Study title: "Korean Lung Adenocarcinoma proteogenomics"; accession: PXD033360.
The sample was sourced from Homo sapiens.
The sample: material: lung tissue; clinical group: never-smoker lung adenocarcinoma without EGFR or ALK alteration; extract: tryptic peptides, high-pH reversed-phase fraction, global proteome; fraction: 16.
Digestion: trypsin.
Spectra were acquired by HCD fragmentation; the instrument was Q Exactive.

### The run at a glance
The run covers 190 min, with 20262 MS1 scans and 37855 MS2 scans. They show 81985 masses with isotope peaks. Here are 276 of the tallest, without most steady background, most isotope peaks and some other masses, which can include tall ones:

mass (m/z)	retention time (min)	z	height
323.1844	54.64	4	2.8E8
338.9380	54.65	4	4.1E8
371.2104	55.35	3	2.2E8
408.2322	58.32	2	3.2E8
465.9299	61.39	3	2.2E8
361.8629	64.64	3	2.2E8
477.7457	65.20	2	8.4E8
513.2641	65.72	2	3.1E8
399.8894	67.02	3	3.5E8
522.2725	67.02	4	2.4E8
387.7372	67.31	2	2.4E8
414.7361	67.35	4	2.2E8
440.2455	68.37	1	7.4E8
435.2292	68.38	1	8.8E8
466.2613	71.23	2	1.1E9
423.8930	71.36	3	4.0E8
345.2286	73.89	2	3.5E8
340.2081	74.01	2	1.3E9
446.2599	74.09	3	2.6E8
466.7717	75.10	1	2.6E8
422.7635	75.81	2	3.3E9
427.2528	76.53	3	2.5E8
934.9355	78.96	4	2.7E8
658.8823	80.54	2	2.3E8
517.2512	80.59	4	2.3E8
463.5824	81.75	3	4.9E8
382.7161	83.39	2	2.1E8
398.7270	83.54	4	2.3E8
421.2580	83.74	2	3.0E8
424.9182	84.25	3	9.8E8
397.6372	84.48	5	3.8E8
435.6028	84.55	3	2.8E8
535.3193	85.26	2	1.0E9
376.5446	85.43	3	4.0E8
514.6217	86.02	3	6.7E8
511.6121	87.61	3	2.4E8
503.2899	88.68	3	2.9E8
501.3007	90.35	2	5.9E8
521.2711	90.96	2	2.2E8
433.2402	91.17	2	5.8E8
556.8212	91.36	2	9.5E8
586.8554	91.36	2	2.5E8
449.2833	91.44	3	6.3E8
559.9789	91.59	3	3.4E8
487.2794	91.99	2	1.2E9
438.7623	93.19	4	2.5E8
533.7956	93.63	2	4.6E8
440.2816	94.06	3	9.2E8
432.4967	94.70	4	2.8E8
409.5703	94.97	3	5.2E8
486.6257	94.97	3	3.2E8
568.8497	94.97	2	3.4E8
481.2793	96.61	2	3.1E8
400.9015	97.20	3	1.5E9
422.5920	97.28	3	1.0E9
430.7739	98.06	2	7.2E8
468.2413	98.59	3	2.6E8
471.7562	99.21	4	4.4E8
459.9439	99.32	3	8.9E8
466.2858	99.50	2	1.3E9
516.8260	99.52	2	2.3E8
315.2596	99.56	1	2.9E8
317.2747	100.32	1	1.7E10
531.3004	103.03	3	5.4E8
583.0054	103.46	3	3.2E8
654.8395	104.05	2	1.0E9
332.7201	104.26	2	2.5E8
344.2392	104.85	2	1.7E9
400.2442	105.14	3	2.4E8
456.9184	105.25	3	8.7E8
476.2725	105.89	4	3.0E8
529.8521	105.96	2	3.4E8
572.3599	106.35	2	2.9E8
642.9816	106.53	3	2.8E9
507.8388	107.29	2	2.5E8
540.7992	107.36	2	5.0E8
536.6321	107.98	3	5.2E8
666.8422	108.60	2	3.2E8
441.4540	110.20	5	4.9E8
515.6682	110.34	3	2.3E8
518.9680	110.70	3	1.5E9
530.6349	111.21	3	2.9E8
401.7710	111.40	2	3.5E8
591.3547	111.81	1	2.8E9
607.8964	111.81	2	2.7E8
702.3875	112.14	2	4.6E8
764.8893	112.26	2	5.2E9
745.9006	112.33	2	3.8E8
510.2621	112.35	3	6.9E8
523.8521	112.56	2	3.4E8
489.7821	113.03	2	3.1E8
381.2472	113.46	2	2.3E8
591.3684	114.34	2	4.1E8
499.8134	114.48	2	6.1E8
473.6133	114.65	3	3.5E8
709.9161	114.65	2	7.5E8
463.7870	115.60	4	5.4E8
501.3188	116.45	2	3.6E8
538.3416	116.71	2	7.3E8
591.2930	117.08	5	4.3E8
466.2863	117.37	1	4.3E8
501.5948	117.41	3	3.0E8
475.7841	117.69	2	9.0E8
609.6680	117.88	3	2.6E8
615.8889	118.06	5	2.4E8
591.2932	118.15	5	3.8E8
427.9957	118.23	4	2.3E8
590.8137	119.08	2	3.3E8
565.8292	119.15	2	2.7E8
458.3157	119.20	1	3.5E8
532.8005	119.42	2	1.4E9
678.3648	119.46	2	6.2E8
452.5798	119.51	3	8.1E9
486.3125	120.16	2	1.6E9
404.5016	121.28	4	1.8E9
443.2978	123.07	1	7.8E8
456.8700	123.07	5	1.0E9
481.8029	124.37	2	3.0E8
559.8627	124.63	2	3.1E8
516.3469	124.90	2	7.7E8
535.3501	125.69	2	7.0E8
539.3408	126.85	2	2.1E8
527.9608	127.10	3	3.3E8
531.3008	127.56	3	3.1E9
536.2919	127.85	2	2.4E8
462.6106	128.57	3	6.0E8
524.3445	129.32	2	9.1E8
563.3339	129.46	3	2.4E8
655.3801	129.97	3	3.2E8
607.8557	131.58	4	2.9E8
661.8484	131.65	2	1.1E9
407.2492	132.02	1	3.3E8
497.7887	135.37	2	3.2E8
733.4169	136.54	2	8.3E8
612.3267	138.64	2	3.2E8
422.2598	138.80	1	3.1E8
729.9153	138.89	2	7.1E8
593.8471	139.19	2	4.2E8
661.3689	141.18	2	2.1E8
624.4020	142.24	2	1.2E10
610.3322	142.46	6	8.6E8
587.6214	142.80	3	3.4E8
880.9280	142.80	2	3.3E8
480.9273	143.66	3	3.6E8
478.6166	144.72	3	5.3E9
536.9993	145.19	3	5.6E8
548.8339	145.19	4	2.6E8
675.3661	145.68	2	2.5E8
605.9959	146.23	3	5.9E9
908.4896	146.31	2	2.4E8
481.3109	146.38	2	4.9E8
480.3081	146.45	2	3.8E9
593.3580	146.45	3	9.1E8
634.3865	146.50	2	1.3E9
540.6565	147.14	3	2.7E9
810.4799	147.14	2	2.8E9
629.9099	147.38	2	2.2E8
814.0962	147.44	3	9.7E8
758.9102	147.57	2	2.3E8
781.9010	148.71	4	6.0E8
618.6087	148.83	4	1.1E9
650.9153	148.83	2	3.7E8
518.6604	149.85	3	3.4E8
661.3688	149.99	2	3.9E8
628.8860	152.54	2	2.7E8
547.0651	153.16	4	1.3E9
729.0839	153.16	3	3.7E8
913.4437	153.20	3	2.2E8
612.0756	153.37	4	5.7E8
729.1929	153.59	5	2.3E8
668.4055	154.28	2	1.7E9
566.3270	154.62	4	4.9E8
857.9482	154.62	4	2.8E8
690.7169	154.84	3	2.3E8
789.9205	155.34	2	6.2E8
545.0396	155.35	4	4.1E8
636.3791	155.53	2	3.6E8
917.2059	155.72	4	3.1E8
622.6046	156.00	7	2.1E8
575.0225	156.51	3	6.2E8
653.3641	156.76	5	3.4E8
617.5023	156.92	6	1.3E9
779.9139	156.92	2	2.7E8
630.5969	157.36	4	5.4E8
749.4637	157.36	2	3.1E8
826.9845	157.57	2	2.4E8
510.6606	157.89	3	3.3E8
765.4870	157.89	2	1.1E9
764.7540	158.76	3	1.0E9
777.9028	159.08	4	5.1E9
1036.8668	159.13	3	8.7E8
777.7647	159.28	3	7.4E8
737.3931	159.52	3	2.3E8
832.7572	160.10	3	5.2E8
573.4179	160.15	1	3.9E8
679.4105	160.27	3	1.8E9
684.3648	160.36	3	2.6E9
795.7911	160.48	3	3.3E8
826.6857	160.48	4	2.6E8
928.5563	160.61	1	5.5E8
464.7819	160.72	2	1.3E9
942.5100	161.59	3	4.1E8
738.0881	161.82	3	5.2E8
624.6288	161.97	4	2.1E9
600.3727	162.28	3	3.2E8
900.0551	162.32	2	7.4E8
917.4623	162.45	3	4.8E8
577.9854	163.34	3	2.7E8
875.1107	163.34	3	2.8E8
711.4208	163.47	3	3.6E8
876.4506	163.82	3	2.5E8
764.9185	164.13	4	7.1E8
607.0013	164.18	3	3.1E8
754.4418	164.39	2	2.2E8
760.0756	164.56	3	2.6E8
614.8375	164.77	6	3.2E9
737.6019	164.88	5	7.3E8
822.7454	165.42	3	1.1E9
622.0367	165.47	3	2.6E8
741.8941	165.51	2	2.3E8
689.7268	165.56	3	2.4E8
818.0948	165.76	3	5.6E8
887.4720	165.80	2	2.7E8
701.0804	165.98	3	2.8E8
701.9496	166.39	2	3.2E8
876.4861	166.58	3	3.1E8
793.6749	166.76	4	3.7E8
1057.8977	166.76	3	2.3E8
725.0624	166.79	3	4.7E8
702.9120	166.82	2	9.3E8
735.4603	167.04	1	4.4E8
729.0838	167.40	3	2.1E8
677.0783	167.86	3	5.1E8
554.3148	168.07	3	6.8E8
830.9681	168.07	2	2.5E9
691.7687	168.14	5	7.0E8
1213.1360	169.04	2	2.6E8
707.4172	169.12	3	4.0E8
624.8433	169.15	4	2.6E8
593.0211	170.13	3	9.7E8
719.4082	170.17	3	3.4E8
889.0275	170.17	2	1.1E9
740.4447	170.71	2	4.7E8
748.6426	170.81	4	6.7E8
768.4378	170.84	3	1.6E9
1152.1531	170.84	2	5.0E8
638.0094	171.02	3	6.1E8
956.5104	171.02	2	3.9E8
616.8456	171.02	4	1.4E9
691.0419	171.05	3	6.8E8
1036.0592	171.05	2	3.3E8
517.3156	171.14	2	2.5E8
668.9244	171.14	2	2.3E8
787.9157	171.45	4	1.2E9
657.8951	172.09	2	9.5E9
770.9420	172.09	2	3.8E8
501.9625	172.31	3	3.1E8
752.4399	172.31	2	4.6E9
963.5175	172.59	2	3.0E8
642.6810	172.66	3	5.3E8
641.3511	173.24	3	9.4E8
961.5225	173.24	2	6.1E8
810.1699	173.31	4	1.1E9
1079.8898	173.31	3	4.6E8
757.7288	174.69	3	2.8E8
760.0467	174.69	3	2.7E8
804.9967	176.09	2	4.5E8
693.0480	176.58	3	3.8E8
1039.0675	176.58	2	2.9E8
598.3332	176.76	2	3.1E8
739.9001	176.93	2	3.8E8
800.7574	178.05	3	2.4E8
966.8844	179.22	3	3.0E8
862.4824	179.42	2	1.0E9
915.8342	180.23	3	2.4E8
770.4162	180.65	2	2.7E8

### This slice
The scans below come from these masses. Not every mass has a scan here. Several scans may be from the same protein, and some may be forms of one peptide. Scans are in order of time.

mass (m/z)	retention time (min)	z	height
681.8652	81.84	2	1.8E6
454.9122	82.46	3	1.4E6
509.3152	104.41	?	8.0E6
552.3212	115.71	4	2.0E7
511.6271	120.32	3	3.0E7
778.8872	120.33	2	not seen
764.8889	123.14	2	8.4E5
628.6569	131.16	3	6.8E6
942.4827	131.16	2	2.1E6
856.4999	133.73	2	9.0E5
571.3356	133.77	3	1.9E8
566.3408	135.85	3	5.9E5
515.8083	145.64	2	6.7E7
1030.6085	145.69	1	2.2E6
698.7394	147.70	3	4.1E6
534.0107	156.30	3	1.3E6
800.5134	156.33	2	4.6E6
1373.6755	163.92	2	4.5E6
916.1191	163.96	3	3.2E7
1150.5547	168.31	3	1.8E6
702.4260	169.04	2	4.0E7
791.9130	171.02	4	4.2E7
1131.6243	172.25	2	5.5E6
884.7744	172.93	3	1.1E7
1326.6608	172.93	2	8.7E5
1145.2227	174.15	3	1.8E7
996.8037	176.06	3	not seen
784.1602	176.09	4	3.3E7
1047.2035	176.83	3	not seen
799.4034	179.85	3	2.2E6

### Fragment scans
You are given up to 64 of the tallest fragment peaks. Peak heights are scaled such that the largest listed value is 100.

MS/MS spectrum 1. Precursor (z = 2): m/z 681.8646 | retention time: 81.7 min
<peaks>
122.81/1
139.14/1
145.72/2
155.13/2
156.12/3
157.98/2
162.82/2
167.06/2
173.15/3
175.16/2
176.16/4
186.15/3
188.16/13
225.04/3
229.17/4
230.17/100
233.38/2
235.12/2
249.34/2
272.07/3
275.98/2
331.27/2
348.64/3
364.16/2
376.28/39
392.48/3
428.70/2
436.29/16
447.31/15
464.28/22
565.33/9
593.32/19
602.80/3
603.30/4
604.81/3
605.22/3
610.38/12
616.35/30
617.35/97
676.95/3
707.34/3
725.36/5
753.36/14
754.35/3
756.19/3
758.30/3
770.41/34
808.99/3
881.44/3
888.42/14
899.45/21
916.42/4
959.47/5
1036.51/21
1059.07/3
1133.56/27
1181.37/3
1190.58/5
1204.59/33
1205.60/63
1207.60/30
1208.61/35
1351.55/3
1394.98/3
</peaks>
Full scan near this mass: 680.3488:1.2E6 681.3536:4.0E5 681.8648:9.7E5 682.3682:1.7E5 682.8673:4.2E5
Matched peaks: y1 +K(+229.16) = 376.28, y2 +A = 447.31, y3 +Y = 610.38, y4 +C(+57.02) = 770.41, y5 +E = 899.45, y6 +H = 1036.51, b2 +(+229.16)-PH = 464.28, b3 +E = 593.32, b4 +C(+57.02) = 753.36, b5 +Y = 916.42, y5-H2O = 881.44, a2 = 436.29, a3 = 565.33, a4 = 725.36, a5 = 888.42, intact tag = 230.17
Putative IDs:
1. (+229.16)-PHEC(+57.02)YAK(+229.16) | 99%
Source protein: Albumin (ALB, P02768)

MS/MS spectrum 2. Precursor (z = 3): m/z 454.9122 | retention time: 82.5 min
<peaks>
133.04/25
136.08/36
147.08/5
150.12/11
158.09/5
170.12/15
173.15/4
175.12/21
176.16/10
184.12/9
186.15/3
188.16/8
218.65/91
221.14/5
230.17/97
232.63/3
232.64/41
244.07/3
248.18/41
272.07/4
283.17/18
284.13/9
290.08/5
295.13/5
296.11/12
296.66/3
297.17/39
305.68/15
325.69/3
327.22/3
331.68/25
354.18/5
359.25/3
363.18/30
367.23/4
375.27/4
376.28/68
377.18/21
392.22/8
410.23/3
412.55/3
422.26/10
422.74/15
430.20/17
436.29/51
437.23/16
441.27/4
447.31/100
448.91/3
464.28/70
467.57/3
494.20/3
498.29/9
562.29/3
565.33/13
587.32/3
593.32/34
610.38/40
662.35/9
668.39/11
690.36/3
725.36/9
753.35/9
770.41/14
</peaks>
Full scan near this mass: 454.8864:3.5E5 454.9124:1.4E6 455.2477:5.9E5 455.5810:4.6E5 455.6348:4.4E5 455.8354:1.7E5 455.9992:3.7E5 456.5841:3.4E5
Same neutral mass as scan 1, in a different charge state. Shared peaks include scan 1's b2, b3, b4, y1, y2, y3 and y4.
Matched peaks: y1 +K(+229.16) = 376.28, y2 +A = 447.31, y3 +Y = 610.38, y4 +C(+57.02) = 770.41, b1 +(+229.16)-P = 327.22, b2 +H = 464.28, b2++ = 232.64, b3 +E = 593.32, b3++ = 297.17, b4 +C(+57.02) = 753.35, b4++ = 377.18, y1-NH3 = 359.25, a2 = 436.29, a3 = 565.33, a4 = 725.36, precursor-H2O+++ = 448.91, internal-EC(+57.02)-H2O = 272.07, internal-EC(+57.02) = 290.08, C(cam) immonium = 133.04, Y immonium = 136.08, intact tag = 230.17
Putative IDs:
1. (+229.16)-PHEC(+57.02)YAK(+229.16) | 99%
Source protein: Albumin (ALB, P02768)

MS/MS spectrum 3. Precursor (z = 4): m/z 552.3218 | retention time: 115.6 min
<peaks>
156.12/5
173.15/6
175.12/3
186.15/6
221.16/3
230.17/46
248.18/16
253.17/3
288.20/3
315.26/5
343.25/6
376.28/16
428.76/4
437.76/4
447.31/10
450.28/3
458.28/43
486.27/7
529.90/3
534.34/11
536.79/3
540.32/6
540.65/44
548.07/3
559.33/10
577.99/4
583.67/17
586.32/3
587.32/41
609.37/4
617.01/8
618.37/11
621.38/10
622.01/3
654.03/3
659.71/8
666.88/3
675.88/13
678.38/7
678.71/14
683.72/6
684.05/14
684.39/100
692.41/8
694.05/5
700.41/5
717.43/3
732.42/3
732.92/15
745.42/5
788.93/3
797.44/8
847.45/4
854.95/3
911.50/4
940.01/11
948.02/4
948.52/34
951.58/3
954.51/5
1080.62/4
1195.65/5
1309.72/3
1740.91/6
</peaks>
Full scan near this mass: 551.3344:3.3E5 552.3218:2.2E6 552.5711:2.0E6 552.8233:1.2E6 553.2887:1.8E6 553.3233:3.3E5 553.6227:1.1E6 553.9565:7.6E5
Matched peaks: y1 +K(+229.16) = 376.28, y2 +A = 447.31, y3 +S = 534.34, y4 +S = 621.38, y5 +A = 692.41, y8++ +EGK(+229.16) = 618.37, y9++ +D = 675.88, y11+++ +LR = 540.65, y12+++ +E = 583.67, y13+++ +D = 622.01, b1 +(+229.16)-L = 343.25, b2 +D = 458.28, b3 +E = 587.32, b4 +L = 700.41, b5++ +R = 428.76, b6++ +D = 486.27, y8-H2O++ = 609.37, y9-H2O++ = 666.88, y10-NH3++ = 745.42, b6-NH3 = 954.51, a1 = 315.26, a3 = 559.33, precursor-NH3++++ = 548.07, intact tag = 230.17
Putative IDs:
1. (+229.16)-LDELRDEGK(+229.16)ASSAK(+229.16) | 99%
Source protein: Albumin (ALB, P02768)

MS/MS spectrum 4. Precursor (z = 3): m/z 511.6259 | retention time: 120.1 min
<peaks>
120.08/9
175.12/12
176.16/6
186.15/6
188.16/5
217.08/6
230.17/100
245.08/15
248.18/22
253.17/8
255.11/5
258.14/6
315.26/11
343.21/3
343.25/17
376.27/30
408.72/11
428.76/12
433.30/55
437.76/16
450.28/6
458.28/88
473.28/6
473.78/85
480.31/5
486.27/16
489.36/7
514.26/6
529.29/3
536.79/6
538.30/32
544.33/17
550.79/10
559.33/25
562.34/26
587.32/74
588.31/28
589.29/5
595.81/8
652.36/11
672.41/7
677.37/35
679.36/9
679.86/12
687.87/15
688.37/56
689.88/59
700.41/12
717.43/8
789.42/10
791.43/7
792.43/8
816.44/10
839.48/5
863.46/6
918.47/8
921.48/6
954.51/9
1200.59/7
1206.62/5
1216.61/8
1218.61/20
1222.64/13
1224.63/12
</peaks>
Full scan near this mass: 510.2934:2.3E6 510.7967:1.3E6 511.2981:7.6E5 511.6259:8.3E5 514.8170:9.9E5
Compared with scan 3, the neutral mass is about 673.40 Da lighter. Shared peaks include that scan's b1, b2, b3, b4, b5++, b6++ and y1.
Matched peaks: y1 +K(+229.16) = 376.27, y2 +G = 433.30, y3 +E = 562.34, y4 +D = 677.37, y6++ +LR = 473.78, y7++ +E = 538.30, y8++ +D = 595.81, b1 +(+229.16)-L = 343.25, b2 +D = 458.28, b3 +E = 587.32, b4 +L = 700.41, b5++ +R = 428.76, b6++ +D = 486.27, b7++ +E = 550.79, y3-H2O = 544.33, y5-NH3 = 816.44, y5-NH3++ = 408.72, y7-H2O++ = 529.29, b5-NH3 = 839.48, b6-NH3 = 954.51, a1 = 315.26, a3 = 559.33, a4 = 672.41, internal-DE-CO = 217.08, internal-DE = 245.08, internal-DELR = 514.26, intact tag = 230.17
Putative IDs:
1. (+229.16)-LDELRDEGK(+229.16) | 99%
Source protein: Albumin (ALB, P02768)

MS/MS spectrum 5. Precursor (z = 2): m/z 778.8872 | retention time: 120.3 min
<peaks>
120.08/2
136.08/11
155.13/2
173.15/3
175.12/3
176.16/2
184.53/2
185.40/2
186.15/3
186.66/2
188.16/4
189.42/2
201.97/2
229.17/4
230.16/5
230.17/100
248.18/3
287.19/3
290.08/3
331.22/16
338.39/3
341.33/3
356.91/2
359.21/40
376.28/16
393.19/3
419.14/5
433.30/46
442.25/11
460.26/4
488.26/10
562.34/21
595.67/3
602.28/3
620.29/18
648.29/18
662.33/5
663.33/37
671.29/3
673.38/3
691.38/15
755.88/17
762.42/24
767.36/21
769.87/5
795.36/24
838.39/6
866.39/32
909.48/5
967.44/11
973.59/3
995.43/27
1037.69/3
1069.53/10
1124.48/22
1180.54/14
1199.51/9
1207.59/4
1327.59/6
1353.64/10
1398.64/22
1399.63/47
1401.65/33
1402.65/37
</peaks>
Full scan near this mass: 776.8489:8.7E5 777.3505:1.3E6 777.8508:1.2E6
Matched peaks: y1 +K(+229.16) = 376.28, y2 +G = 433.30, y3 +E = 562.34, y4 +E = 691.38, y5 +A = 762.42, y6 +F = 909.48, y7 +C(+57.02) = 1069.53, b1 +(+229.16)-E = 359.21, b2 +T(+27.99) = 488.26, b3 +C(+57.02) = 648.29, b4 +F = 795.36, b5 +A = 866.39, b6 +E = 995.43, b7 +E = 1124.48, y4-H2O = 673.38, y8-H2O = 1180.54, a1 = 331.22, a2 = 460.26, a3 = 620.29, a4 = 767.36, a5 = 838.39, a6 = 967.44, precursor-H2O++ = 769.87, internal-T(+27.99)C(+57.02) = 290.08, F immonium = 120.08, intact tag = 230.17
Putative IDs:
1. (+229.16)-ET(+27.99)C(+57.02)FAEEGK(+229.16) | 90%
Source protein: Albumin (ALB, P02768)

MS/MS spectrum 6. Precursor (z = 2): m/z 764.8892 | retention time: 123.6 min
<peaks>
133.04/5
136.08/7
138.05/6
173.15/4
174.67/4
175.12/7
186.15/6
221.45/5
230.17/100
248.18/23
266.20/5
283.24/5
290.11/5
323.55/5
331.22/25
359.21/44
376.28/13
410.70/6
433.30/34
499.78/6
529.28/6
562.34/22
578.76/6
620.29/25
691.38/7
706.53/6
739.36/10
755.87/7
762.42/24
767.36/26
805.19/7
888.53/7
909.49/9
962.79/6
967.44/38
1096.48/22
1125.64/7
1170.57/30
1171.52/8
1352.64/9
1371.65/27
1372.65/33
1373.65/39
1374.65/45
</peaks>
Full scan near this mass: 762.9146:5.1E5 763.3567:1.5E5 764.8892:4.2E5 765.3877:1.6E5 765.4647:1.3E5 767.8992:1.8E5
Compared with scan 5, this peptide measures about 28.00 Da lighter. The peaks in common include scan 5's b1, y1, y2, y3, y4, y5 and y6. Shifted by that mass: that scan's b3 to 620.29, b4 to 767.36, b6 to 967.44, b7 to 1096.48.
Matched peaks: y1 +K(+229.16) = 376.28, y2 +G = 433.30, y3 +E = 562.34, y4 +E = 691.38, y5 +A = 762.42, y6 +F = 909.49, y8 +TC(+57.02) = 1170.57, b1 +(+229.16)-E = 359.21, b3 +TC(+57.02) = 620.29, b4 +F = 767.36, b6 +AE = 967.44, b7 +E = 1096.48, a1 = 331.22, a4 = 739.36, C(cam) immonium = 133.04, intact tag = 230.17
Putative IDs:
1. (+229.16)-ETC(+57.02)FAEEGK(+229.16) | 99%
Source protein: Albumin (ALB, P02768)

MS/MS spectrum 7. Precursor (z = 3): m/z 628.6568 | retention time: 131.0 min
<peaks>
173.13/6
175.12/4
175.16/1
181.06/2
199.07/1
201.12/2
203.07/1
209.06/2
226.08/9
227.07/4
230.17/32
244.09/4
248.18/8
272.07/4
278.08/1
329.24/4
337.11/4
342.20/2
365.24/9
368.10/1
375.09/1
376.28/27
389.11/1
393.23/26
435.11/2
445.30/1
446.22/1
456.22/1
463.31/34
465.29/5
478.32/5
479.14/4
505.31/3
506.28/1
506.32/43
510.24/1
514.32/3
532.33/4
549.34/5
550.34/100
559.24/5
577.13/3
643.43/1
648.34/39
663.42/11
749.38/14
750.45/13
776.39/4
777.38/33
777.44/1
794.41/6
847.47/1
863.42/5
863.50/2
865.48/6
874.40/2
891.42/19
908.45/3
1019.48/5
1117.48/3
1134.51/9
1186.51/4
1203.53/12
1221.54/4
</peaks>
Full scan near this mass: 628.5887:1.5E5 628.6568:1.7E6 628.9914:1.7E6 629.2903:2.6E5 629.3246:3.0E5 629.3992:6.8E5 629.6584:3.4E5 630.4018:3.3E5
Matched peaks: y1 +K(+229.16) = 376.28, y2 +S = 463.31, y3 +S = 550.34, y4 +I = 663.42, y5 +S = 750.45, y6 +D = 865.48, b1 +(+229.16)-Y = 393.23, b2 +I = 506.32, b4 +C(+57.02)E(-18.01) = 777.38, b5 +N = 891.42, b6 +Q = 1019.48, b7 +D = 1134.51, b8 +S = 1221.54, y2-H2O = 445.30, y3-H2O = 532.33, y6-H2O = 847.47, b3-H2O = 648.34, b5-NH3 = 874.40, b7-NH3 = 1117.48, b8-H2O = 1203.53, a1 = 365.24, a2 = 478.32, a4 = 749.38, a5 = 863.42, internal-SI-CO = 173.13, internal-SI = 201.12, internal-DS = 203.07, internal-E(-18.01)N = 226.08, internal-QD = 244.09, internal-C(+57.02)E(-18.01) = 272.07, intact tag = 230.17
Putative IDs:
1. (+229.16)-YIC(+57.02)E(-18.01)NQDSISSK(+229.16) | 90%
Source protein: Albumin (ALB, P02768)

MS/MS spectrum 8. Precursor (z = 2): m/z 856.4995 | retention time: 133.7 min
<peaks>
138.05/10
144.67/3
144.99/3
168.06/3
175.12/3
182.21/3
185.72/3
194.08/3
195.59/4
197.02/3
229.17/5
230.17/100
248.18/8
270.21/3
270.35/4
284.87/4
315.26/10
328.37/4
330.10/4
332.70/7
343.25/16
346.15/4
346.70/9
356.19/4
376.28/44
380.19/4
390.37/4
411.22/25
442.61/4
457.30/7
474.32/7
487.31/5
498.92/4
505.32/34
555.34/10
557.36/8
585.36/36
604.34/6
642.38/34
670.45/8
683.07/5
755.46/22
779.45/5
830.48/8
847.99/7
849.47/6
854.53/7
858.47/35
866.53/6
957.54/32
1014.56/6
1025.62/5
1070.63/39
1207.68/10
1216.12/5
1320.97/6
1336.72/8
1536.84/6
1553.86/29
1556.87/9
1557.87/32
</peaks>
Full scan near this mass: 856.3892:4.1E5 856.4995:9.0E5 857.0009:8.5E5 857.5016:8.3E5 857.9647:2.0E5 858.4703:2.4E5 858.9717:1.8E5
Matched peaks: y1 +K(+229.16) = 376.28, y2 +E = 505.32, y3 +H = 642.38, y4 +L = 755.46, y5 +V = 854.53, y6 +C(+57.02) = 1014.56, b1 +(+229.16)-L = 343.25, b2 +N = 457.30, b3 +Q = 585.36, b5 +LC(+57.02) = 858.47, b6 +V = 957.54, b7 +L = 1070.63, b8 +H = 1207.68, b8++ = 604.34, b9 +E = 1336.72, y2-H2O = 487.31, a1 = 315.26, a3 = 557.36, a5 = 830.48, precursor-NH3++ = 847.99, internal-NQL = 356.19, internal-LHE = 380.19, intact tag = 230.17
Putative IDs:
1. (+229.16)-LNQLC(+57.02)VLHEK(+229.16) | 99%
Source protein: Albumin (ALB, P02768)

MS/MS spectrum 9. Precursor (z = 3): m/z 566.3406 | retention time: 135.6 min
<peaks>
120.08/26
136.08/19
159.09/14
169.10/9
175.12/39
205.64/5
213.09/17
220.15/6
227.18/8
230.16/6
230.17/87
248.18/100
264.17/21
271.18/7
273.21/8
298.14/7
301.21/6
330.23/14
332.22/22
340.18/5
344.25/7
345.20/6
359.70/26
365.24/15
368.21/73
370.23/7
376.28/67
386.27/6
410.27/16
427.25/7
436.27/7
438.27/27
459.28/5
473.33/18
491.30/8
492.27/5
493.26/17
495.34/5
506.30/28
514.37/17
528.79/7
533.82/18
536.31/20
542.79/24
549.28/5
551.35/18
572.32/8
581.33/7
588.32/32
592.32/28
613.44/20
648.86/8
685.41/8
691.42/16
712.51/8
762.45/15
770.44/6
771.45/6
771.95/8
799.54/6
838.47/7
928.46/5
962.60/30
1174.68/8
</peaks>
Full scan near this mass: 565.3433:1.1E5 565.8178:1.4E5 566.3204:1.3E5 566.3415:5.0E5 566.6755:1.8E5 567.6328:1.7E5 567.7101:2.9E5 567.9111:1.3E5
Matched peaks: y1 +R = 175.12, y4 +LLL = 514.37, y5 +V = 613.44, y6 +V = 712.51, y7 +S = 799.54, y8 +Y = 962.60, y10 +PD = 1174.68, b1 +(+229.16)-R = 386.27, b4++ +HPD = 368.21, b6++ +YS = 493.26, b7++ +V = 542.79, b8++ +V = 592.32, b9++ +L = 648.86, y2-NH3 = 271.18, b2-NH3 = 506.30, b4-NH3++ = 359.70, a2 = 495.34, Y immonium = 136.08, intact tag = 230.17
Putative IDs:
1. (+229.16)-RHPDYSVVLLLR | 99%
Source protein: Albumin (ALB, P02768)

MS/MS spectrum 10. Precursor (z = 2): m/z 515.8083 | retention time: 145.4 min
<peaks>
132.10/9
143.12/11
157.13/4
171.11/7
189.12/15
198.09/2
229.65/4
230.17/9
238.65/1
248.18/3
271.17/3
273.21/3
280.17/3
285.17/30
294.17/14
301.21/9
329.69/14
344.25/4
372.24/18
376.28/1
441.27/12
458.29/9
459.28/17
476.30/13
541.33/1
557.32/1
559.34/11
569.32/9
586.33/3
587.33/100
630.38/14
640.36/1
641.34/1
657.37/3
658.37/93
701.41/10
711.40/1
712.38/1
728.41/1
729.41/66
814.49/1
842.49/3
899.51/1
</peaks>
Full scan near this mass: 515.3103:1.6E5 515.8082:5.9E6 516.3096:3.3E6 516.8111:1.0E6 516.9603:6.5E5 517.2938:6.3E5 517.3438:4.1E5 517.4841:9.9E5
Matched peaks: y1 +L = 132.10, y2 +G = 189.12, b1 +(+229.16)-A = 301.21, b2 +A = 372.24, b3 +S = 459.28, b4 +Q = 587.33, b5 +A = 658.37, b6 +A = 729.41, b7 +L = 842.49, b8 +G = 899.51, y2-H2O = 171.11, b3-H2O = 441.27, b4-H2O = 569.32, b5-H2O = 640.36, b5-NH3 = 641.34, b6-H2O = 711.40, b6-NH3 = 712.38, a1 = 273.21, a2 = 344.25, a4 = 559.34, a5 = 630.38, a6 = 701.41, a7 = 814.49, intact tag = 230.17
Putative IDs:
1. (+229.16)-AASQAALGL | 99%
Source protein: Albumin (ALB, P02768)

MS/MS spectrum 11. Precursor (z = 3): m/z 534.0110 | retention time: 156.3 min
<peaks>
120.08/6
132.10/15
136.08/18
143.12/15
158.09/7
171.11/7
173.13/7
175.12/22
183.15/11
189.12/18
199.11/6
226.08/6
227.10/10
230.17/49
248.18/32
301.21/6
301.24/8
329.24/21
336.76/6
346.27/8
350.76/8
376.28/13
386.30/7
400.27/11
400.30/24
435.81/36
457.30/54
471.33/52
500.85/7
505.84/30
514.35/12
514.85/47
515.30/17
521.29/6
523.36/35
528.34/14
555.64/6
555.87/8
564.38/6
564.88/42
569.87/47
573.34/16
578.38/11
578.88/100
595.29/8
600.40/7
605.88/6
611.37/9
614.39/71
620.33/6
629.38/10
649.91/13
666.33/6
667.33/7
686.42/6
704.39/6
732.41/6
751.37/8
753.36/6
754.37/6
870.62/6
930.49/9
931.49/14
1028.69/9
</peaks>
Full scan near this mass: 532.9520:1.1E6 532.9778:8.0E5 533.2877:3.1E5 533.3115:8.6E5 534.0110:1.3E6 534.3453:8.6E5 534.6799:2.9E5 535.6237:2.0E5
Against scan 10, this peptide measures about 569.41 Da heavier. Recurring here: that scan's y1 and y2. Moved by the same mass: that scan's b1 to 870.62 (b4 here), b3 to 1028.69 (b6 here).
Matched peaks: y1 +L = 132.10, y2 +G = 189.12, b2++ +(+229.16)-K(+229.16)L = 350.76, b3++ +V = 400.30, b4 +A = 870.62, b4++ = 435.81, b5++ +A = 471.33, b6 +S = 1028.69, b6++ = 514.85, b7++ +Q = 578.88, b8++ +A = 614.39, b9++ +A = 649.91, y2-H2O = 171.11, b6-H2O++ = 505.84, b7-H2O++ = 569.87, b8-NH3++ = 605.88, precursor-NH3+++ = 528.34, intact tag = 230.17
Putative IDs:
1. (+229.16)-K(+229.16)LVAASQAALGL | 99%
Source protein: Albumin (ALB, P02768)

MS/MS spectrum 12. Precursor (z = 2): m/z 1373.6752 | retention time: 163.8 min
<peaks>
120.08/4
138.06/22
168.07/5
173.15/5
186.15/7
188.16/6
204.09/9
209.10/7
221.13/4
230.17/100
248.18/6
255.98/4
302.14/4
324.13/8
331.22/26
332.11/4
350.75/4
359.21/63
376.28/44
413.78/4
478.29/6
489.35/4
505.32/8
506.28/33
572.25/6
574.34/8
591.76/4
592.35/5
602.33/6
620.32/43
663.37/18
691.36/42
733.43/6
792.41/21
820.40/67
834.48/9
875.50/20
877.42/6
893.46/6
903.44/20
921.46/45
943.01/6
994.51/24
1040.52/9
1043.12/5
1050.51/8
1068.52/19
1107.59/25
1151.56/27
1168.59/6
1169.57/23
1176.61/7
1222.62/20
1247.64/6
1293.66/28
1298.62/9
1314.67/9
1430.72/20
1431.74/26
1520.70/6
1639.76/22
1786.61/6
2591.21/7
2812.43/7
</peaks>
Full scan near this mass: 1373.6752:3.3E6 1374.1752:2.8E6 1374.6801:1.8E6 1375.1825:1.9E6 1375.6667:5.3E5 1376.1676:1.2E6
Matched peaks: y1 +K(+229.16) = 376.28, y2 +E = 505.32, y4 +LS(+27.99) = 733.43, y5 +T = 834.48, y6 +C(+57.02) = 994.51, y7 +I = 1107.59, y8 +D = 1222.62, y9 +A = 1293.66, y10 +H = 1430.72, b1 +(+229.16)-E = 359.21, b2 +F = 506.28, b3 +N = 620.32, b4 +A = 691.36, b5 +E = 820.40, b6 +T = 921.46, b7 +F = 1068.52, b8 +T = 1169.57, b12 = 1639.76, y3-H2O = 602.33, b6-H2O = 903.44, b7-H2O = 1050.51, b8-H2O = 1151.56, b9-H2O = 1298.62, a1 = 331.22, a2 = 478.29, a4 = 663.37, a5 = 792.41, a6 = 893.46, a7 = 1040.52, internal-HA = 209.10, internal-AET = 302.14, internal-HAD = 324.13, F immonium = 120.08, intact tag = 230.17
Putative IDs:
1. (+229.16)-EFNAETFTFHADIC(+57.02)TLS(+27.99)EK(+229.16) | 35%
2. (+229.16)-EFNAETFTFHADIC(+57.02)T(+27.99)LSEK(+229.16) | 25%
Same sequence; the site is what is uncertain.
Source protein: Albumin (ALB, P02768), if the peptide is right

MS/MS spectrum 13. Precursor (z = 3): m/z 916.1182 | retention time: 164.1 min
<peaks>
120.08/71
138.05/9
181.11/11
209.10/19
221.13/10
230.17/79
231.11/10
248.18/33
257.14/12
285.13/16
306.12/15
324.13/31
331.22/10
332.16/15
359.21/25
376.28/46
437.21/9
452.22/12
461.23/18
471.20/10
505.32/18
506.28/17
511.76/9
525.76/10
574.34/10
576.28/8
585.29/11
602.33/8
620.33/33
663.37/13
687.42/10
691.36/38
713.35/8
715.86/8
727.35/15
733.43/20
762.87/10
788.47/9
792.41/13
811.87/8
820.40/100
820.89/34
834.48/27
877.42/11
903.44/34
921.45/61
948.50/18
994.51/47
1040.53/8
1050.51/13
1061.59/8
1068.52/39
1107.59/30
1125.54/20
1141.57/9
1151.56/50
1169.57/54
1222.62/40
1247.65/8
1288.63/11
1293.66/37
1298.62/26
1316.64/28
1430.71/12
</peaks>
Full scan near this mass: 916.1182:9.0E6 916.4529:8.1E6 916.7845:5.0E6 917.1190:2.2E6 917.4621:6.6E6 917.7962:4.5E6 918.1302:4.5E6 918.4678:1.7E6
Matched peaks: y1 +K(+229.16) = 376.28, y2 +E = 505.32, y4 +LS(+27.99) = 733.43, y5 +T = 834.48, y6 +C(+57.02) = 994.51, y7 +I = 1107.59, y8 +D = 1222.62, y9 +A = 1293.66, y10 +H = 1430.71, y10++ = 715.86, b1 +(+229.16)-E = 359.21, b2 +F = 506.28, b3 +N = 620.33, b4 +A = 691.36, b5 +E = 820.40, b6 +T = 921.45, b7 +F = 1068.52, b8 +T = 1169.57, b9 +F = 1316.64, b10++ +H = 727.35, b11++ +A = 762.87, y3-H2O = 602.33, b6-H2O = 903.44, b7-H2O = 1050.51, b8-H2O = 1151.56, b9-H2O = 1298.62, b12-NH3++ = 811.87, a1 = 331.22, a4 = 663.37, a5 = 792.41, a7 = 1040.53, a8 = 1141.57, a9 = 1288.63, internal-HA-CO = 181.11, internal-HA = 209.10, internal-FH-CO = 257.14, internal-FH = 285.13, internal-HAD = 324.13, internal-HADI = 437.21, internal-FHAD = 471.20, F immonium = 120.08, intact tag = 230.17
Putative IDs:
1. (+229.16)-EFNAETFTFHADIC(+57.02)TLS(+27.99)EK(+229.16) | 85%
Source protein: Albumin (ALB, P02768)

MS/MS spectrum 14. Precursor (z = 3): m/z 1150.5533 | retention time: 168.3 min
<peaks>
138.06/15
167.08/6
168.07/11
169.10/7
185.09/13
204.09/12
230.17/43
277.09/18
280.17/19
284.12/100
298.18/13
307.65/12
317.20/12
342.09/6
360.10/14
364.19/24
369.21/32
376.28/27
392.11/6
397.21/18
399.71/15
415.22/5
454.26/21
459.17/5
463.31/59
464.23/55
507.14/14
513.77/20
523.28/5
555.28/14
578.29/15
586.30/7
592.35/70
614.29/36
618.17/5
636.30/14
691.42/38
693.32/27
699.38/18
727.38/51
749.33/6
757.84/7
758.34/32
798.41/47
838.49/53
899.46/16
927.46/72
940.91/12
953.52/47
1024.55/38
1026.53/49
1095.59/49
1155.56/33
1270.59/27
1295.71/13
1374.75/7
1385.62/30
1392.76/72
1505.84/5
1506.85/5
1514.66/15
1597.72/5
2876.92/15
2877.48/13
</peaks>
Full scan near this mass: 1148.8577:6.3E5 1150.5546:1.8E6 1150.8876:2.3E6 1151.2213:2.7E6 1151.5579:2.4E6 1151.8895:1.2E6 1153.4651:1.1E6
Matched peaks: y1 +K(+229.16) = 376.28, y2 +S = 463.31, y3 +E = 592.35, y4 +V = 691.42, y5 +F = 838.49, y6 +D = 953.52, y7 +A = 1024.55, y8 +A = 1095.59, y10 +SL = 1295.71, y11 +P = 1392.76, y12 +L = 1505.84, b1 +(+229.16)-S = 317.20, b2 +H = 454.26, b3 +C(+57.02) = 614.29, b3++ = 307.65, b4 +I = 727.38, b4++ = 364.19, b5 +A = 798.41, b5++ = 399.71, b6 +E = 927.46, b6++ = 464.23, b7 +V = 1026.53, b7++ = 513.77, b8 +E = 1155.56, b8++ = 578.29, b9 +N(+0.98) = 1270.59, b10 +D = 1385.62, b10++ = 693.32, b11 +E = 1514.66, b11++ = 757.84, y11-H2O = 1374.75, b11-NH3++ = 749.33, a3 = 586.30, a4 = 699.38, a6 = 899.46, internal-PS-H2O = 167.08, internal-PA = 169.10, internal-PS = 185.09, internal-EM(+15.99) = 277.09, internal-LPS-H2O = 280.17, internal-PAD = 284.12, internal-LPS = 298.18, internal-EN(+0.98)D-H2O = 342.09, internal-EN(+0.98)D = 360.10, internal-PSLA = 369.21, internal-DEM(+15.99) = 392.11, internal-PADL = 397.21, internal-VEN(+0.98)D = 459.17, internal-N(+0.98)DEM(+15.99) = 507.14, internal-PSLAAD = 555.28, intact tag = 230.17, y12 iso1 = 1506.85
Putative IDs:
1. (+229.16)-SHC(+57.02)IAEVEN(+0.98)DEM(+15.99)PADLPSLAADFVESK(+229.16) | 90%
2. (+229.16)-SHC(+57.02)IAEVEN(+0.98)DEMP(+15.99)ADLPSLAADFVESK(+229.16) | 10%
Same sequence; the site is what is uncertain.
Source protein: Albumin (ALB, P02768)

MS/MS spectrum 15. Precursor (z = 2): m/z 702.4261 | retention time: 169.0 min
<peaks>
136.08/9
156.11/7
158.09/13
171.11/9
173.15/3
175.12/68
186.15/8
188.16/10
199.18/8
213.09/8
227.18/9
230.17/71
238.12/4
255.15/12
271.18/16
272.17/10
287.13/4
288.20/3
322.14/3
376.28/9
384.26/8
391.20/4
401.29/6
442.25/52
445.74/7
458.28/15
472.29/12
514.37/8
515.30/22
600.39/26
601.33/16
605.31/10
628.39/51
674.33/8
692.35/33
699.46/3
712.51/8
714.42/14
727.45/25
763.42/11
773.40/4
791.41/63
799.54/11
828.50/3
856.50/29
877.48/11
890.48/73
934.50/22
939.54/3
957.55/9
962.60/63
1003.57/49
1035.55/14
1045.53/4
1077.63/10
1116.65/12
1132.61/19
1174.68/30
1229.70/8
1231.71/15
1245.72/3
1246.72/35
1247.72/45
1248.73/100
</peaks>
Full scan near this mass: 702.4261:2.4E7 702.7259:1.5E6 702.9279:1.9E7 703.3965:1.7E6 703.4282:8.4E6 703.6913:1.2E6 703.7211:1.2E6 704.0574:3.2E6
Against scan 9, this peptide measures about 293.16 Da lighter. Recurring here: that scan's y1, y4, y6, y7 and y8.
Matched peaks: y1 +R = 175.12, y2 +L = 288.20, y3 +L = 401.29, y4 +L = 514.37, y6 +VV = 712.51, y7 +S = 799.54, y8 +Y = 962.60, y9 +D = 1077.63, b2 +(+229.16)-PD = 442.25, b3 +Y = 605.31, b4 +S = 692.35, b5 +V = 791.41, b6 +V = 890.48, b7 +L = 1003.57, b8 +L = 1116.65, y1-NH3 = 158.09, y2-NH3 = 271.18, y3-NH3 = 384.26, b4-H2O = 674.33, b5-H2O = 773.40, a5 = 763.42, internal-LL-CO = 199.18, internal-LL = 227.18, Y immonium = 136.08, intact tag = 230.17
Putative IDs:
1. (+229.16)-PDYSVVLLLR | 99%
Source protein: Albumin (ALB, P02768)

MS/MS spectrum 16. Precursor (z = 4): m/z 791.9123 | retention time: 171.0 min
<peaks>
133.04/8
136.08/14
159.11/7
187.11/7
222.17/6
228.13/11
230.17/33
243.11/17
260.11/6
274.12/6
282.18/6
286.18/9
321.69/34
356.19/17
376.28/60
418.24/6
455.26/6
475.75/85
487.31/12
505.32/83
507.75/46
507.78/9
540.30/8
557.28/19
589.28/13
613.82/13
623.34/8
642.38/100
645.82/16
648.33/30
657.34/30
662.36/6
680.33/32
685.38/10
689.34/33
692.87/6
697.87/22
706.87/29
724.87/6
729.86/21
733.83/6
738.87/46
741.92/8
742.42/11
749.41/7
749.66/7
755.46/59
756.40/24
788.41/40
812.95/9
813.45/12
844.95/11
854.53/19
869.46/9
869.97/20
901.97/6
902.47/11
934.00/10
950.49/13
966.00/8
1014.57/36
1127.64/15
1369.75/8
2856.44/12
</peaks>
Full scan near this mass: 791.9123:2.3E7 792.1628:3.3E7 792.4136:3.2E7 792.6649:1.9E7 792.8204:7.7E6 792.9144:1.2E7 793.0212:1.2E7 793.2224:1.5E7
Matched peaks: y1 +K(+229.16) = 376.28, y2 +E = 505.32, y3 +H = 642.38, y3++ = 321.69, y4 +L = 755.46, y5 +V = 854.53, y6 +C(+57.02) = 1014.57, y6++ = 507.78, y7 +L = 1127.64, y9 +NQ = 1369.75, y9++ = 685.38, y10++ +L = 741.92, y2-H2O = 487.31, b10-H2O++ = 733.83, internal-SVV = 286.18, internal-LNQ = 356.19, internal-VLNQ = 455.26, C(cam) immonium = 133.04, Y immonium = 136.08, intact tag = 230.17, y10++ iso1 = 742.42
Putative IDs:
1. (+229.16)-RM(+15.99)P(+15.99)C(+57.02)AEDYLSVVLNQLC(+57.02)VLHEK(+229.16) | 35%
Source protein: Albumin (ALB, P02768), if the peptide is right

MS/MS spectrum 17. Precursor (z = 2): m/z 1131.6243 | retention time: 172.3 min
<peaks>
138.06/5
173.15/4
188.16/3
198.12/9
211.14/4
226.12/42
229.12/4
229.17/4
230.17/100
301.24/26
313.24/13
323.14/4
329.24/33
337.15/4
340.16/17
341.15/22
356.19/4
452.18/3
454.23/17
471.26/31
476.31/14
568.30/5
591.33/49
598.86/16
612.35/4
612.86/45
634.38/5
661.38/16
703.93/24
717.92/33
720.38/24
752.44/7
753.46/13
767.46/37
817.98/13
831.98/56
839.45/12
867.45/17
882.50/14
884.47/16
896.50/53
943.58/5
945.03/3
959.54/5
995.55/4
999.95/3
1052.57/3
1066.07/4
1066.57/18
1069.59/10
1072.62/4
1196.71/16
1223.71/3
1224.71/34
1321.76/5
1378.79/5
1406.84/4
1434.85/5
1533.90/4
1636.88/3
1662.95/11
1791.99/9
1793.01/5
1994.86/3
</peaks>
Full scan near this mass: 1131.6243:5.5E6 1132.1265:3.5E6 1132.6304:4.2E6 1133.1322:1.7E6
Matched peaks: y4 = 471.26, b1 +(+229.16)-V = 329.24, b2 +F = 476.31, b3 +D = 591.33, b4 +E = 720.38, b5 +F = 867.45, b6 +K(+229.16) = 1224.71, b7 +P = 1321.76, b7++ = 661.38, b8 +L = 1434.85, b8++ = 717.92, b9 +V = 1533.90, b9++ = 767.46, b10 +E = 1662.95, b10++ = 831.98, b11 +E = 1791.99, b11++ = 896.50, b12++ +P = 945.03, b14++ +QN = 1066.07, y2-NH3 = 229.12, y3-H2O = 356.19, y4-NH3 = 454.23, y10-NH3 = 1378.79, a1 = 301.24, a5 = 839.45, a6 = 1196.71, internal-PQ-CO = 198.12, internal-PL = 211.14, internal-PQ = 226.12, internal-PQN = 340.16, internal-PLVEE = 568.30, internal-EFK(+229.16) = 634.38, intact tag = 230.17
Putative IDs:
1. (+229.16)-VFDEFK(+229.16)PLVEEPQNL | 99%
Source protein: Albumin (ALB, P02768)

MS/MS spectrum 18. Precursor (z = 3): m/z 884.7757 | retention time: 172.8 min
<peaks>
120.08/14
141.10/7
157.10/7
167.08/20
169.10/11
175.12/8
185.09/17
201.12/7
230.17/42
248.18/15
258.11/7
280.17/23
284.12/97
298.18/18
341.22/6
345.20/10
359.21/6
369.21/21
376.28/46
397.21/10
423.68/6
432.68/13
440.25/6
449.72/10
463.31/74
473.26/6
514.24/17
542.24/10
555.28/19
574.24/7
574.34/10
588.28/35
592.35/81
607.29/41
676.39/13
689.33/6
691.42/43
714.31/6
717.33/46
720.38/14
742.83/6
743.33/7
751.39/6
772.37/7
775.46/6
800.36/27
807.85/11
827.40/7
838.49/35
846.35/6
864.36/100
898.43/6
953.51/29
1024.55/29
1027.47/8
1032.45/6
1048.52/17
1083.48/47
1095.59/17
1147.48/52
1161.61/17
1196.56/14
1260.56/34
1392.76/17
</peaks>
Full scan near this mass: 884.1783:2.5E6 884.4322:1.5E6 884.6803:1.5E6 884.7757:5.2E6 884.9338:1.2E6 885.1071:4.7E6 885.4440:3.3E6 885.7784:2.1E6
Against scan 14, this peptide measures about 797.33 Da lighter. The peaks in common include scan 14's y2, y3, y4, y5, y6, y7, y8 and y11. Moved by the same mass: that scan's b9 to 473.26 (b2 here), b10 to 588.28 (b3 here), b11 to 717.33 (b4 here).
Matched peaks: y1 +K(+229.16) = 376.28, y2 +S = 463.31, y3 +E = 592.35, y4 +V = 691.42, y5 +F = 838.49, y6 +D = 953.51, y7 +A = 1024.55, y8 +A = 1095.59, y11 +PSL = 1392.76, b1 +(+229.16)-E = 359.21, b2 +N = 473.26, b3 +D = 588.28, b4 +E = 717.33, b5 +M(+15.99) = 864.36, b7 +PA = 1032.45, b8 +D = 1147.48, b9 +L = 1260.56, y3-H2O = 574.34, b5-CH4SO = 800.36, b5-H2O = 846.35, b8-CH4SO = 1083.48, b9-CH4SO = 1196.56, a4 = 689.33, internal-PA-CO = 141.10, internal-PS-CO = 157.10, internal-PS-H2O = 167.08, internal-PA = 169.10, internal-PS = 185.09, internal-SL = 201.12, internal-AAD = 258.11, internal-LPS-H2O = 280.17, internal-PAD = 284.12, internal-LPS = 298.18, internal-PSLA = 369.21, internal-PADL = 397.21, internal-PSLAA = 440.25, internal-PSLAAD = 555.28, F immonium = 120.08, intact tag = 230.17
Putative IDs:
1. (+229.16)-ENDEM(+15.99)PADLPSLAADFVESK(+229.16) | 99%
Source protein: Albumin (ALB, P02768)

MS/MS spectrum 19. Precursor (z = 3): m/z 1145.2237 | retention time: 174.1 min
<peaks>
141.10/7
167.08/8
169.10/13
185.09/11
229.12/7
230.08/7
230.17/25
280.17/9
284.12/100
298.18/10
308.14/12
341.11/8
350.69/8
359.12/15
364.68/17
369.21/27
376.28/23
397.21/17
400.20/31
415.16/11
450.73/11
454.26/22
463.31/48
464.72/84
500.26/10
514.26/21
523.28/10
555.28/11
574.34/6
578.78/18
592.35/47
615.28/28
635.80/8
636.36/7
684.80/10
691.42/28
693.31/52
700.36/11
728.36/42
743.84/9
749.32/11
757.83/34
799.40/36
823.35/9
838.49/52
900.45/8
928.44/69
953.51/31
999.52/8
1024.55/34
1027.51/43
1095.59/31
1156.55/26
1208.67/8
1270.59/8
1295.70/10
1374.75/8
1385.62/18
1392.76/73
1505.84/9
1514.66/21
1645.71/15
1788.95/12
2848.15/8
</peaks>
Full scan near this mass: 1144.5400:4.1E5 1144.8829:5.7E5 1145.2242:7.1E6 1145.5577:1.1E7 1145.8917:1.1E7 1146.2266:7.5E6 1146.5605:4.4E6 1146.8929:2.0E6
Matched peaks: no ion series assigned
Putative IDs: not identified

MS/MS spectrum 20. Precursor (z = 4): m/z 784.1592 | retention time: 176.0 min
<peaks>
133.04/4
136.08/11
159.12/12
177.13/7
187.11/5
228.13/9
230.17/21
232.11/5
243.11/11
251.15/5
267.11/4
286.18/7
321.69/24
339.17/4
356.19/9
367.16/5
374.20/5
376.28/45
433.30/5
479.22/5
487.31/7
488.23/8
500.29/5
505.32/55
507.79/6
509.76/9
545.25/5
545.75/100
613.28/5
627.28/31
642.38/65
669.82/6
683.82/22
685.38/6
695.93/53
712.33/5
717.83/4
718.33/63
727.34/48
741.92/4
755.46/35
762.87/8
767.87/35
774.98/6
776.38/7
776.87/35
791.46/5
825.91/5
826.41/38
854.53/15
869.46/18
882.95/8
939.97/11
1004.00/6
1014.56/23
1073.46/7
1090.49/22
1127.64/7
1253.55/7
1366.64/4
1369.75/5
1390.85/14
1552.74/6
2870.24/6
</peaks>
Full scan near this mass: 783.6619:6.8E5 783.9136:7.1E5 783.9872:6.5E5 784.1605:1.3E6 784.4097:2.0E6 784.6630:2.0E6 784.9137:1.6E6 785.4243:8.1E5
Matched peaks: no ion series assigned
Putative IDs: unidentified

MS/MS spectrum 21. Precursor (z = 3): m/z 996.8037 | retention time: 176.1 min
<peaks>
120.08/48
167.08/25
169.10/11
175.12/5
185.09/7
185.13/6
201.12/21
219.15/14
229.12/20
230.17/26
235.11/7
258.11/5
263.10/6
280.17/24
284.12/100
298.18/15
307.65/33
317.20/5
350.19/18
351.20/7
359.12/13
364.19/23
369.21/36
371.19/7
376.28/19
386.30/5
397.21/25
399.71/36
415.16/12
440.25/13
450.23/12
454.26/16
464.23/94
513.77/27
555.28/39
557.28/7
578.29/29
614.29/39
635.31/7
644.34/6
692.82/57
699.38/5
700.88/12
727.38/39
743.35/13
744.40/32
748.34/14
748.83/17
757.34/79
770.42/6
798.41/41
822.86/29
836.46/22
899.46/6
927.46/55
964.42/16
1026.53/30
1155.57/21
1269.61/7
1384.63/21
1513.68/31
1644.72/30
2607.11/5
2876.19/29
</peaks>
Relative to scan 14, this peptide measures about 461.25 Da lighter. The peaks in common include scan 14's b5, b5++, b6, b6++, b7, b7++, b8 and b8++.
Matched peaks: b1 +(+229.16)-S = 317.20, b2 +H = 454.26, b3 +C(+57.02) = 614.29, b3++ = 307.65, b4 +I = 727.38, b4++ = 364.19, b5 +A = 798.41, b5++ = 399.71, b6 +E = 927.46, b6++ = 464.23, b7 +V = 1026.53, b7++ = 513.77, b8 +E = 1155.57, b8++ = 578.29, b9 +N = 1269.61, b9++ = 635.31, b10 +D = 1384.63, b10++ = 692.82, b11 +E = 1513.68, b11++ = 757.34, b12 +M = 1644.72, b12++ = 822.86, b15++ +PAD = 964.42, y2-H2O = 229.12, b11-H2O++ = 748.34, b11-NH3++ = 748.83, a4 = 699.38, a5 = 770.42, a6 = 899.46, internal-PS-H2O = 167.08, internal-PA = 169.10, internal-PS = 185.09, internal-IA = 185.13, internal-SL = 201.12, internal-DF-CO = 235.11, internal-AAD = 258.11, internal-DF = 263.10, internal-LPS-H2O = 280.17, internal-PAD = 284.12, internal-LPS = 298.18, internal-END = 359.12, internal-PSLA = 369.21, internal-LAAD = 371.19, internal-PADL = 397.21, internal-MPAD = 415.16, internal-PSLAA = 440.25, internal-PSLAAD = 555.28, F immonium = 120.08, intact tag = 230.17
Putative IDs:
1. (+229.16)-SHC(+57.02)IAEVENDEMPADLPSLAADFVE | 90%
Source protein: Albumin (ALB, P02768)

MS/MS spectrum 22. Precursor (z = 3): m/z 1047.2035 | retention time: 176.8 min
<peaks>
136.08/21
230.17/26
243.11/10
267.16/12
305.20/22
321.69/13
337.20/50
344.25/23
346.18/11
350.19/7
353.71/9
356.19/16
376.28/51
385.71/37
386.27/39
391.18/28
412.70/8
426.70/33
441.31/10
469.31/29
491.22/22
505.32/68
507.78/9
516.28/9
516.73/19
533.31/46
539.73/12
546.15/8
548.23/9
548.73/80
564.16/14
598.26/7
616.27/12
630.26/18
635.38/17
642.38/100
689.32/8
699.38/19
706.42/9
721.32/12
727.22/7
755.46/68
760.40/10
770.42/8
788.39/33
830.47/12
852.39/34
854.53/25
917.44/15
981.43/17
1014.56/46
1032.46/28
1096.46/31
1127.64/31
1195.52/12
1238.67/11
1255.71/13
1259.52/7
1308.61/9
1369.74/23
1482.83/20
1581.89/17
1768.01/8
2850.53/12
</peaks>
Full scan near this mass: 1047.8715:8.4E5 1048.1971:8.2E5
Against scan 8, the neutral mass is about 1427.60 Da heavier. The peaks in common include scan 8's y1, y2, y3, y4, y5 and y6.
Matched peaks: y1 +K(+229.16) = 376.28, y2 +E = 505.32, y3 +H = 642.38, y3++ = 321.69, y4 +L = 755.46, y5 +V = 854.53, y6 +C(+57.02) = 1014.56, y6++ = 507.78, y7 +L = 1127.64, y8 +Q = 1255.71, y9 +N = 1369.74, y10 +L = 1482.83, y11 +V = 1581.89, y13 +SV = 1768.01, b1 +(+229.16)-R = 386.27, b2 +M(+15.99) = 533.31, b2++ = 267.16, b4++ +PC(+47.98) = 391.18, b5 +A = 852.39, b5++ = 426.70, b6 +E = 981.43, b6++ = 491.22, b7 +D = 1096.46, b7++ = 548.73, b8 +Y = 1259.52, b8++ = 630.26, y8-NH3 = 1238.67, b2-CH4SO = 469.31, b2-NH3 = 516.28, b5-CH4SO = 788.39, b6-CH4SO = 917.44, b7-CH4SO = 1032.46, b7-H2O++ = 539.73, b8-CH4SO = 1195.52, b9-CH4SO = 1308.61, b10-H2O++ = 721.32, internal-NQ = 243.11, internal-LNQ = 356.19, internal-PC(+47.98)AED = 564.16, internal-PC(+47.98)AEDY = 727.22, Y immonium = 136.08, intact tag = 230.17
Putative IDs:
1. (+229.16)-RM(+15.99)PC(+47.98)AEDYLSVVLNQLC(+57.02)VLHEK(+229.16) | 85%
Source protein: Albumin (ALB, P02768)

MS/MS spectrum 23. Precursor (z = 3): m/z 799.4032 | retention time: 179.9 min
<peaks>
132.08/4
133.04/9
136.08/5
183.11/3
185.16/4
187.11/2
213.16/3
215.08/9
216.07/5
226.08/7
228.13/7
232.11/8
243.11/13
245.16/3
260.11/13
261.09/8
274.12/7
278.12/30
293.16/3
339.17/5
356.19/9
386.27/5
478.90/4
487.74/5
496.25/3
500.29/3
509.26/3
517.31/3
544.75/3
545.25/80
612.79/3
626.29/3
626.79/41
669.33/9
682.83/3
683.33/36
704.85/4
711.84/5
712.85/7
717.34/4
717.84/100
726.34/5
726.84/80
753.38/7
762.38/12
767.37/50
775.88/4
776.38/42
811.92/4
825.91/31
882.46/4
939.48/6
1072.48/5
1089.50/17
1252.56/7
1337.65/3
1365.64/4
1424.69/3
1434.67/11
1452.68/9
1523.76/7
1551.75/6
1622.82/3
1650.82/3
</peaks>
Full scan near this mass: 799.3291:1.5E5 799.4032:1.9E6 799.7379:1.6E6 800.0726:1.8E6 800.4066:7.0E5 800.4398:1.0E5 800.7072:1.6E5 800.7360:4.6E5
Matched peaks: y2 +C(+57.02)V = 278.12, y14 = 1622.82, b1 +(+229.16)-R = 386.27, b2 +M = 517.31, b6++ = 487.74, b7 +D = 1089.50, b7++ = 545.25, b8 +Y = 1252.56, b8++ = 626.79, b9 +L = 1365.64, b9++ = 683.33, b10 +S = 1452.68, b10++ = 726.84, b11 +V = 1551.75, b11++ = 776.38, b12 +V = 1650.82, b12++ = 825.91, b13++ +L = 882.46, b14++ +N = 939.48, y2-H2O = 260.11, b2-NH3 = 500.29, b7-NH3 = 1072.48, b10-H2O = 1434.67, b10-H2O++ = 717.84, b11-H2O++ = 767.37, a9 = 1337.65, a10 = 1424.69, a11 = 1523.76, internal-VL-CO = 185.16, internal-SV = 187.11, internal-VL = 213.16, internal-LN = 228.13, internal-NQ = 243.11, internal-LC(+57.02) = 274.12, internal-LNQ = 356.19, C(cam) immonium = 133.04, Y immonium = 136.08
Putative IDs:
1. (+229.16)-RMPC(+57.02)AEDYLSVVLNQLC(+57.02)V | 95%
Source protein: Albumin (ALB, P02768)

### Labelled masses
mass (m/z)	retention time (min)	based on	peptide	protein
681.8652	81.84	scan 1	(+229.16)-PHEC(+57.02)YAK(+229.16)	ALB
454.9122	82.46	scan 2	(+229.16)-PHEC(+57.02)YAK(+229.16)	ALB
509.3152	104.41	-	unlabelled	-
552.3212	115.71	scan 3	(+229.16)-LDELRDEGK(+229.16)ASSAK(+229.16)	ALB
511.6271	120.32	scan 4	(+229.16)-LDELRDEGK(+229.16)	ALB
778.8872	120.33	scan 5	(+229.16)-ET(+27.99)C(+57.02)FAEEGK(+229.16)	ALB
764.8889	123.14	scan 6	(+229.16)-ETC(+57.02)FAEEGK(+229.16)	ALB
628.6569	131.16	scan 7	(+229.16)-YIC(+57.02)E(-18.01)NQDSISSK(+229.16)	ALB
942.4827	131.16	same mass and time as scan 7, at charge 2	(+229.16)-YIC(+57.02)E(-18.01)NQDSISSK(+229.16)	ALB
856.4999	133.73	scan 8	(+229.16)-LNQLC(+57.02)VLHEK(+229.16)	ALB
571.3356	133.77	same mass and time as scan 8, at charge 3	(+229.16)-LNQLC(+57.02)VLHEK(+229.16)	ALB
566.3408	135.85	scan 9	(+229.16)-RHPDYSVVLLLR	ALB
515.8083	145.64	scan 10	(+229.16)-AASQAALGL	ALB
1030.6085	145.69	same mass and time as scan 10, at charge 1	(+229.16)-AASQAALGL	ALB
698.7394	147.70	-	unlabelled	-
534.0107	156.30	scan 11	(+229.16)-K(+229.16)LVAASQAALGL	ALB
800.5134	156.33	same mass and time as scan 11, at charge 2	(+229.16)-K(+229.16)LVAASQAALGL	ALB
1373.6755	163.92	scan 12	(+229.16)-EFNAETFTFHADIC(+57.02)TLS(+27.99)EK(+229.16) (only a guess)	ALB, if the peptide is right
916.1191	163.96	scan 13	(+229.16)-EFNAETFTFHADIC(+57.02)TLS(+27.99)EK(+229.16)	ALB
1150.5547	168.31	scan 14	(+229.16)-SHC(+57.02)IAEVEN(+0.98)DEM(+15.99)PADLPSLAADFVESK(+229.16) (site uncertain)	ALB
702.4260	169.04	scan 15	(+229.16)-PDYSVVLLLR	ALB
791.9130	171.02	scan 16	(+229.16)-RM(+15.99)P(+15.99)C(+57.02)AEDYLSVVLNQLC(+57.02)VLHEK(+229.16) (only a guess)	ALB, if the peptide is right
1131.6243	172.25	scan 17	(+229.16)-VFDEFK(+229.16)PLVEEPQNL	ALB
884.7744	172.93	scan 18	(+229.16)-ENDEM(+15.99)PADLPSLAADFVESK(+229.16)	ALB
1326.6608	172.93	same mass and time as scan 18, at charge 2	(+229.16)-ENDEM(+15.99)PADLPSLAADFVESK(+229.16)	ALB
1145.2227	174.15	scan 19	unlabelled	-
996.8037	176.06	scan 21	(+229.16)-SHC(+57.02)IAEVENDEMPADLPSLAADFVE	ALB
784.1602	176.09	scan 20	unlabelled	-
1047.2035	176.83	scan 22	(+229.16)-RM(+15.99)PC(+47.98)AEDYLSVVLNQLC(+57.02)VLHEK(+229.16)	ALB
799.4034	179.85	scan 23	(+229.16)-RMPC(+57.02)AEDYLSVVLNQLC(+57.02)V	ALB

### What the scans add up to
- Scans 1, 2, 3, 4, 5, 6, 7, 8, 9, 10, 11, 13, 14, 15, 17, 18, 21, 22 and 23: 17 peptides of Albumin (ALB, P02768). These scans cover residues 206-219, 287-298, 311-337, 361-372, 390-411, 469-490, 525-543 and 589-609 of its 609 residues. Scans 12 and 16 may belong here too.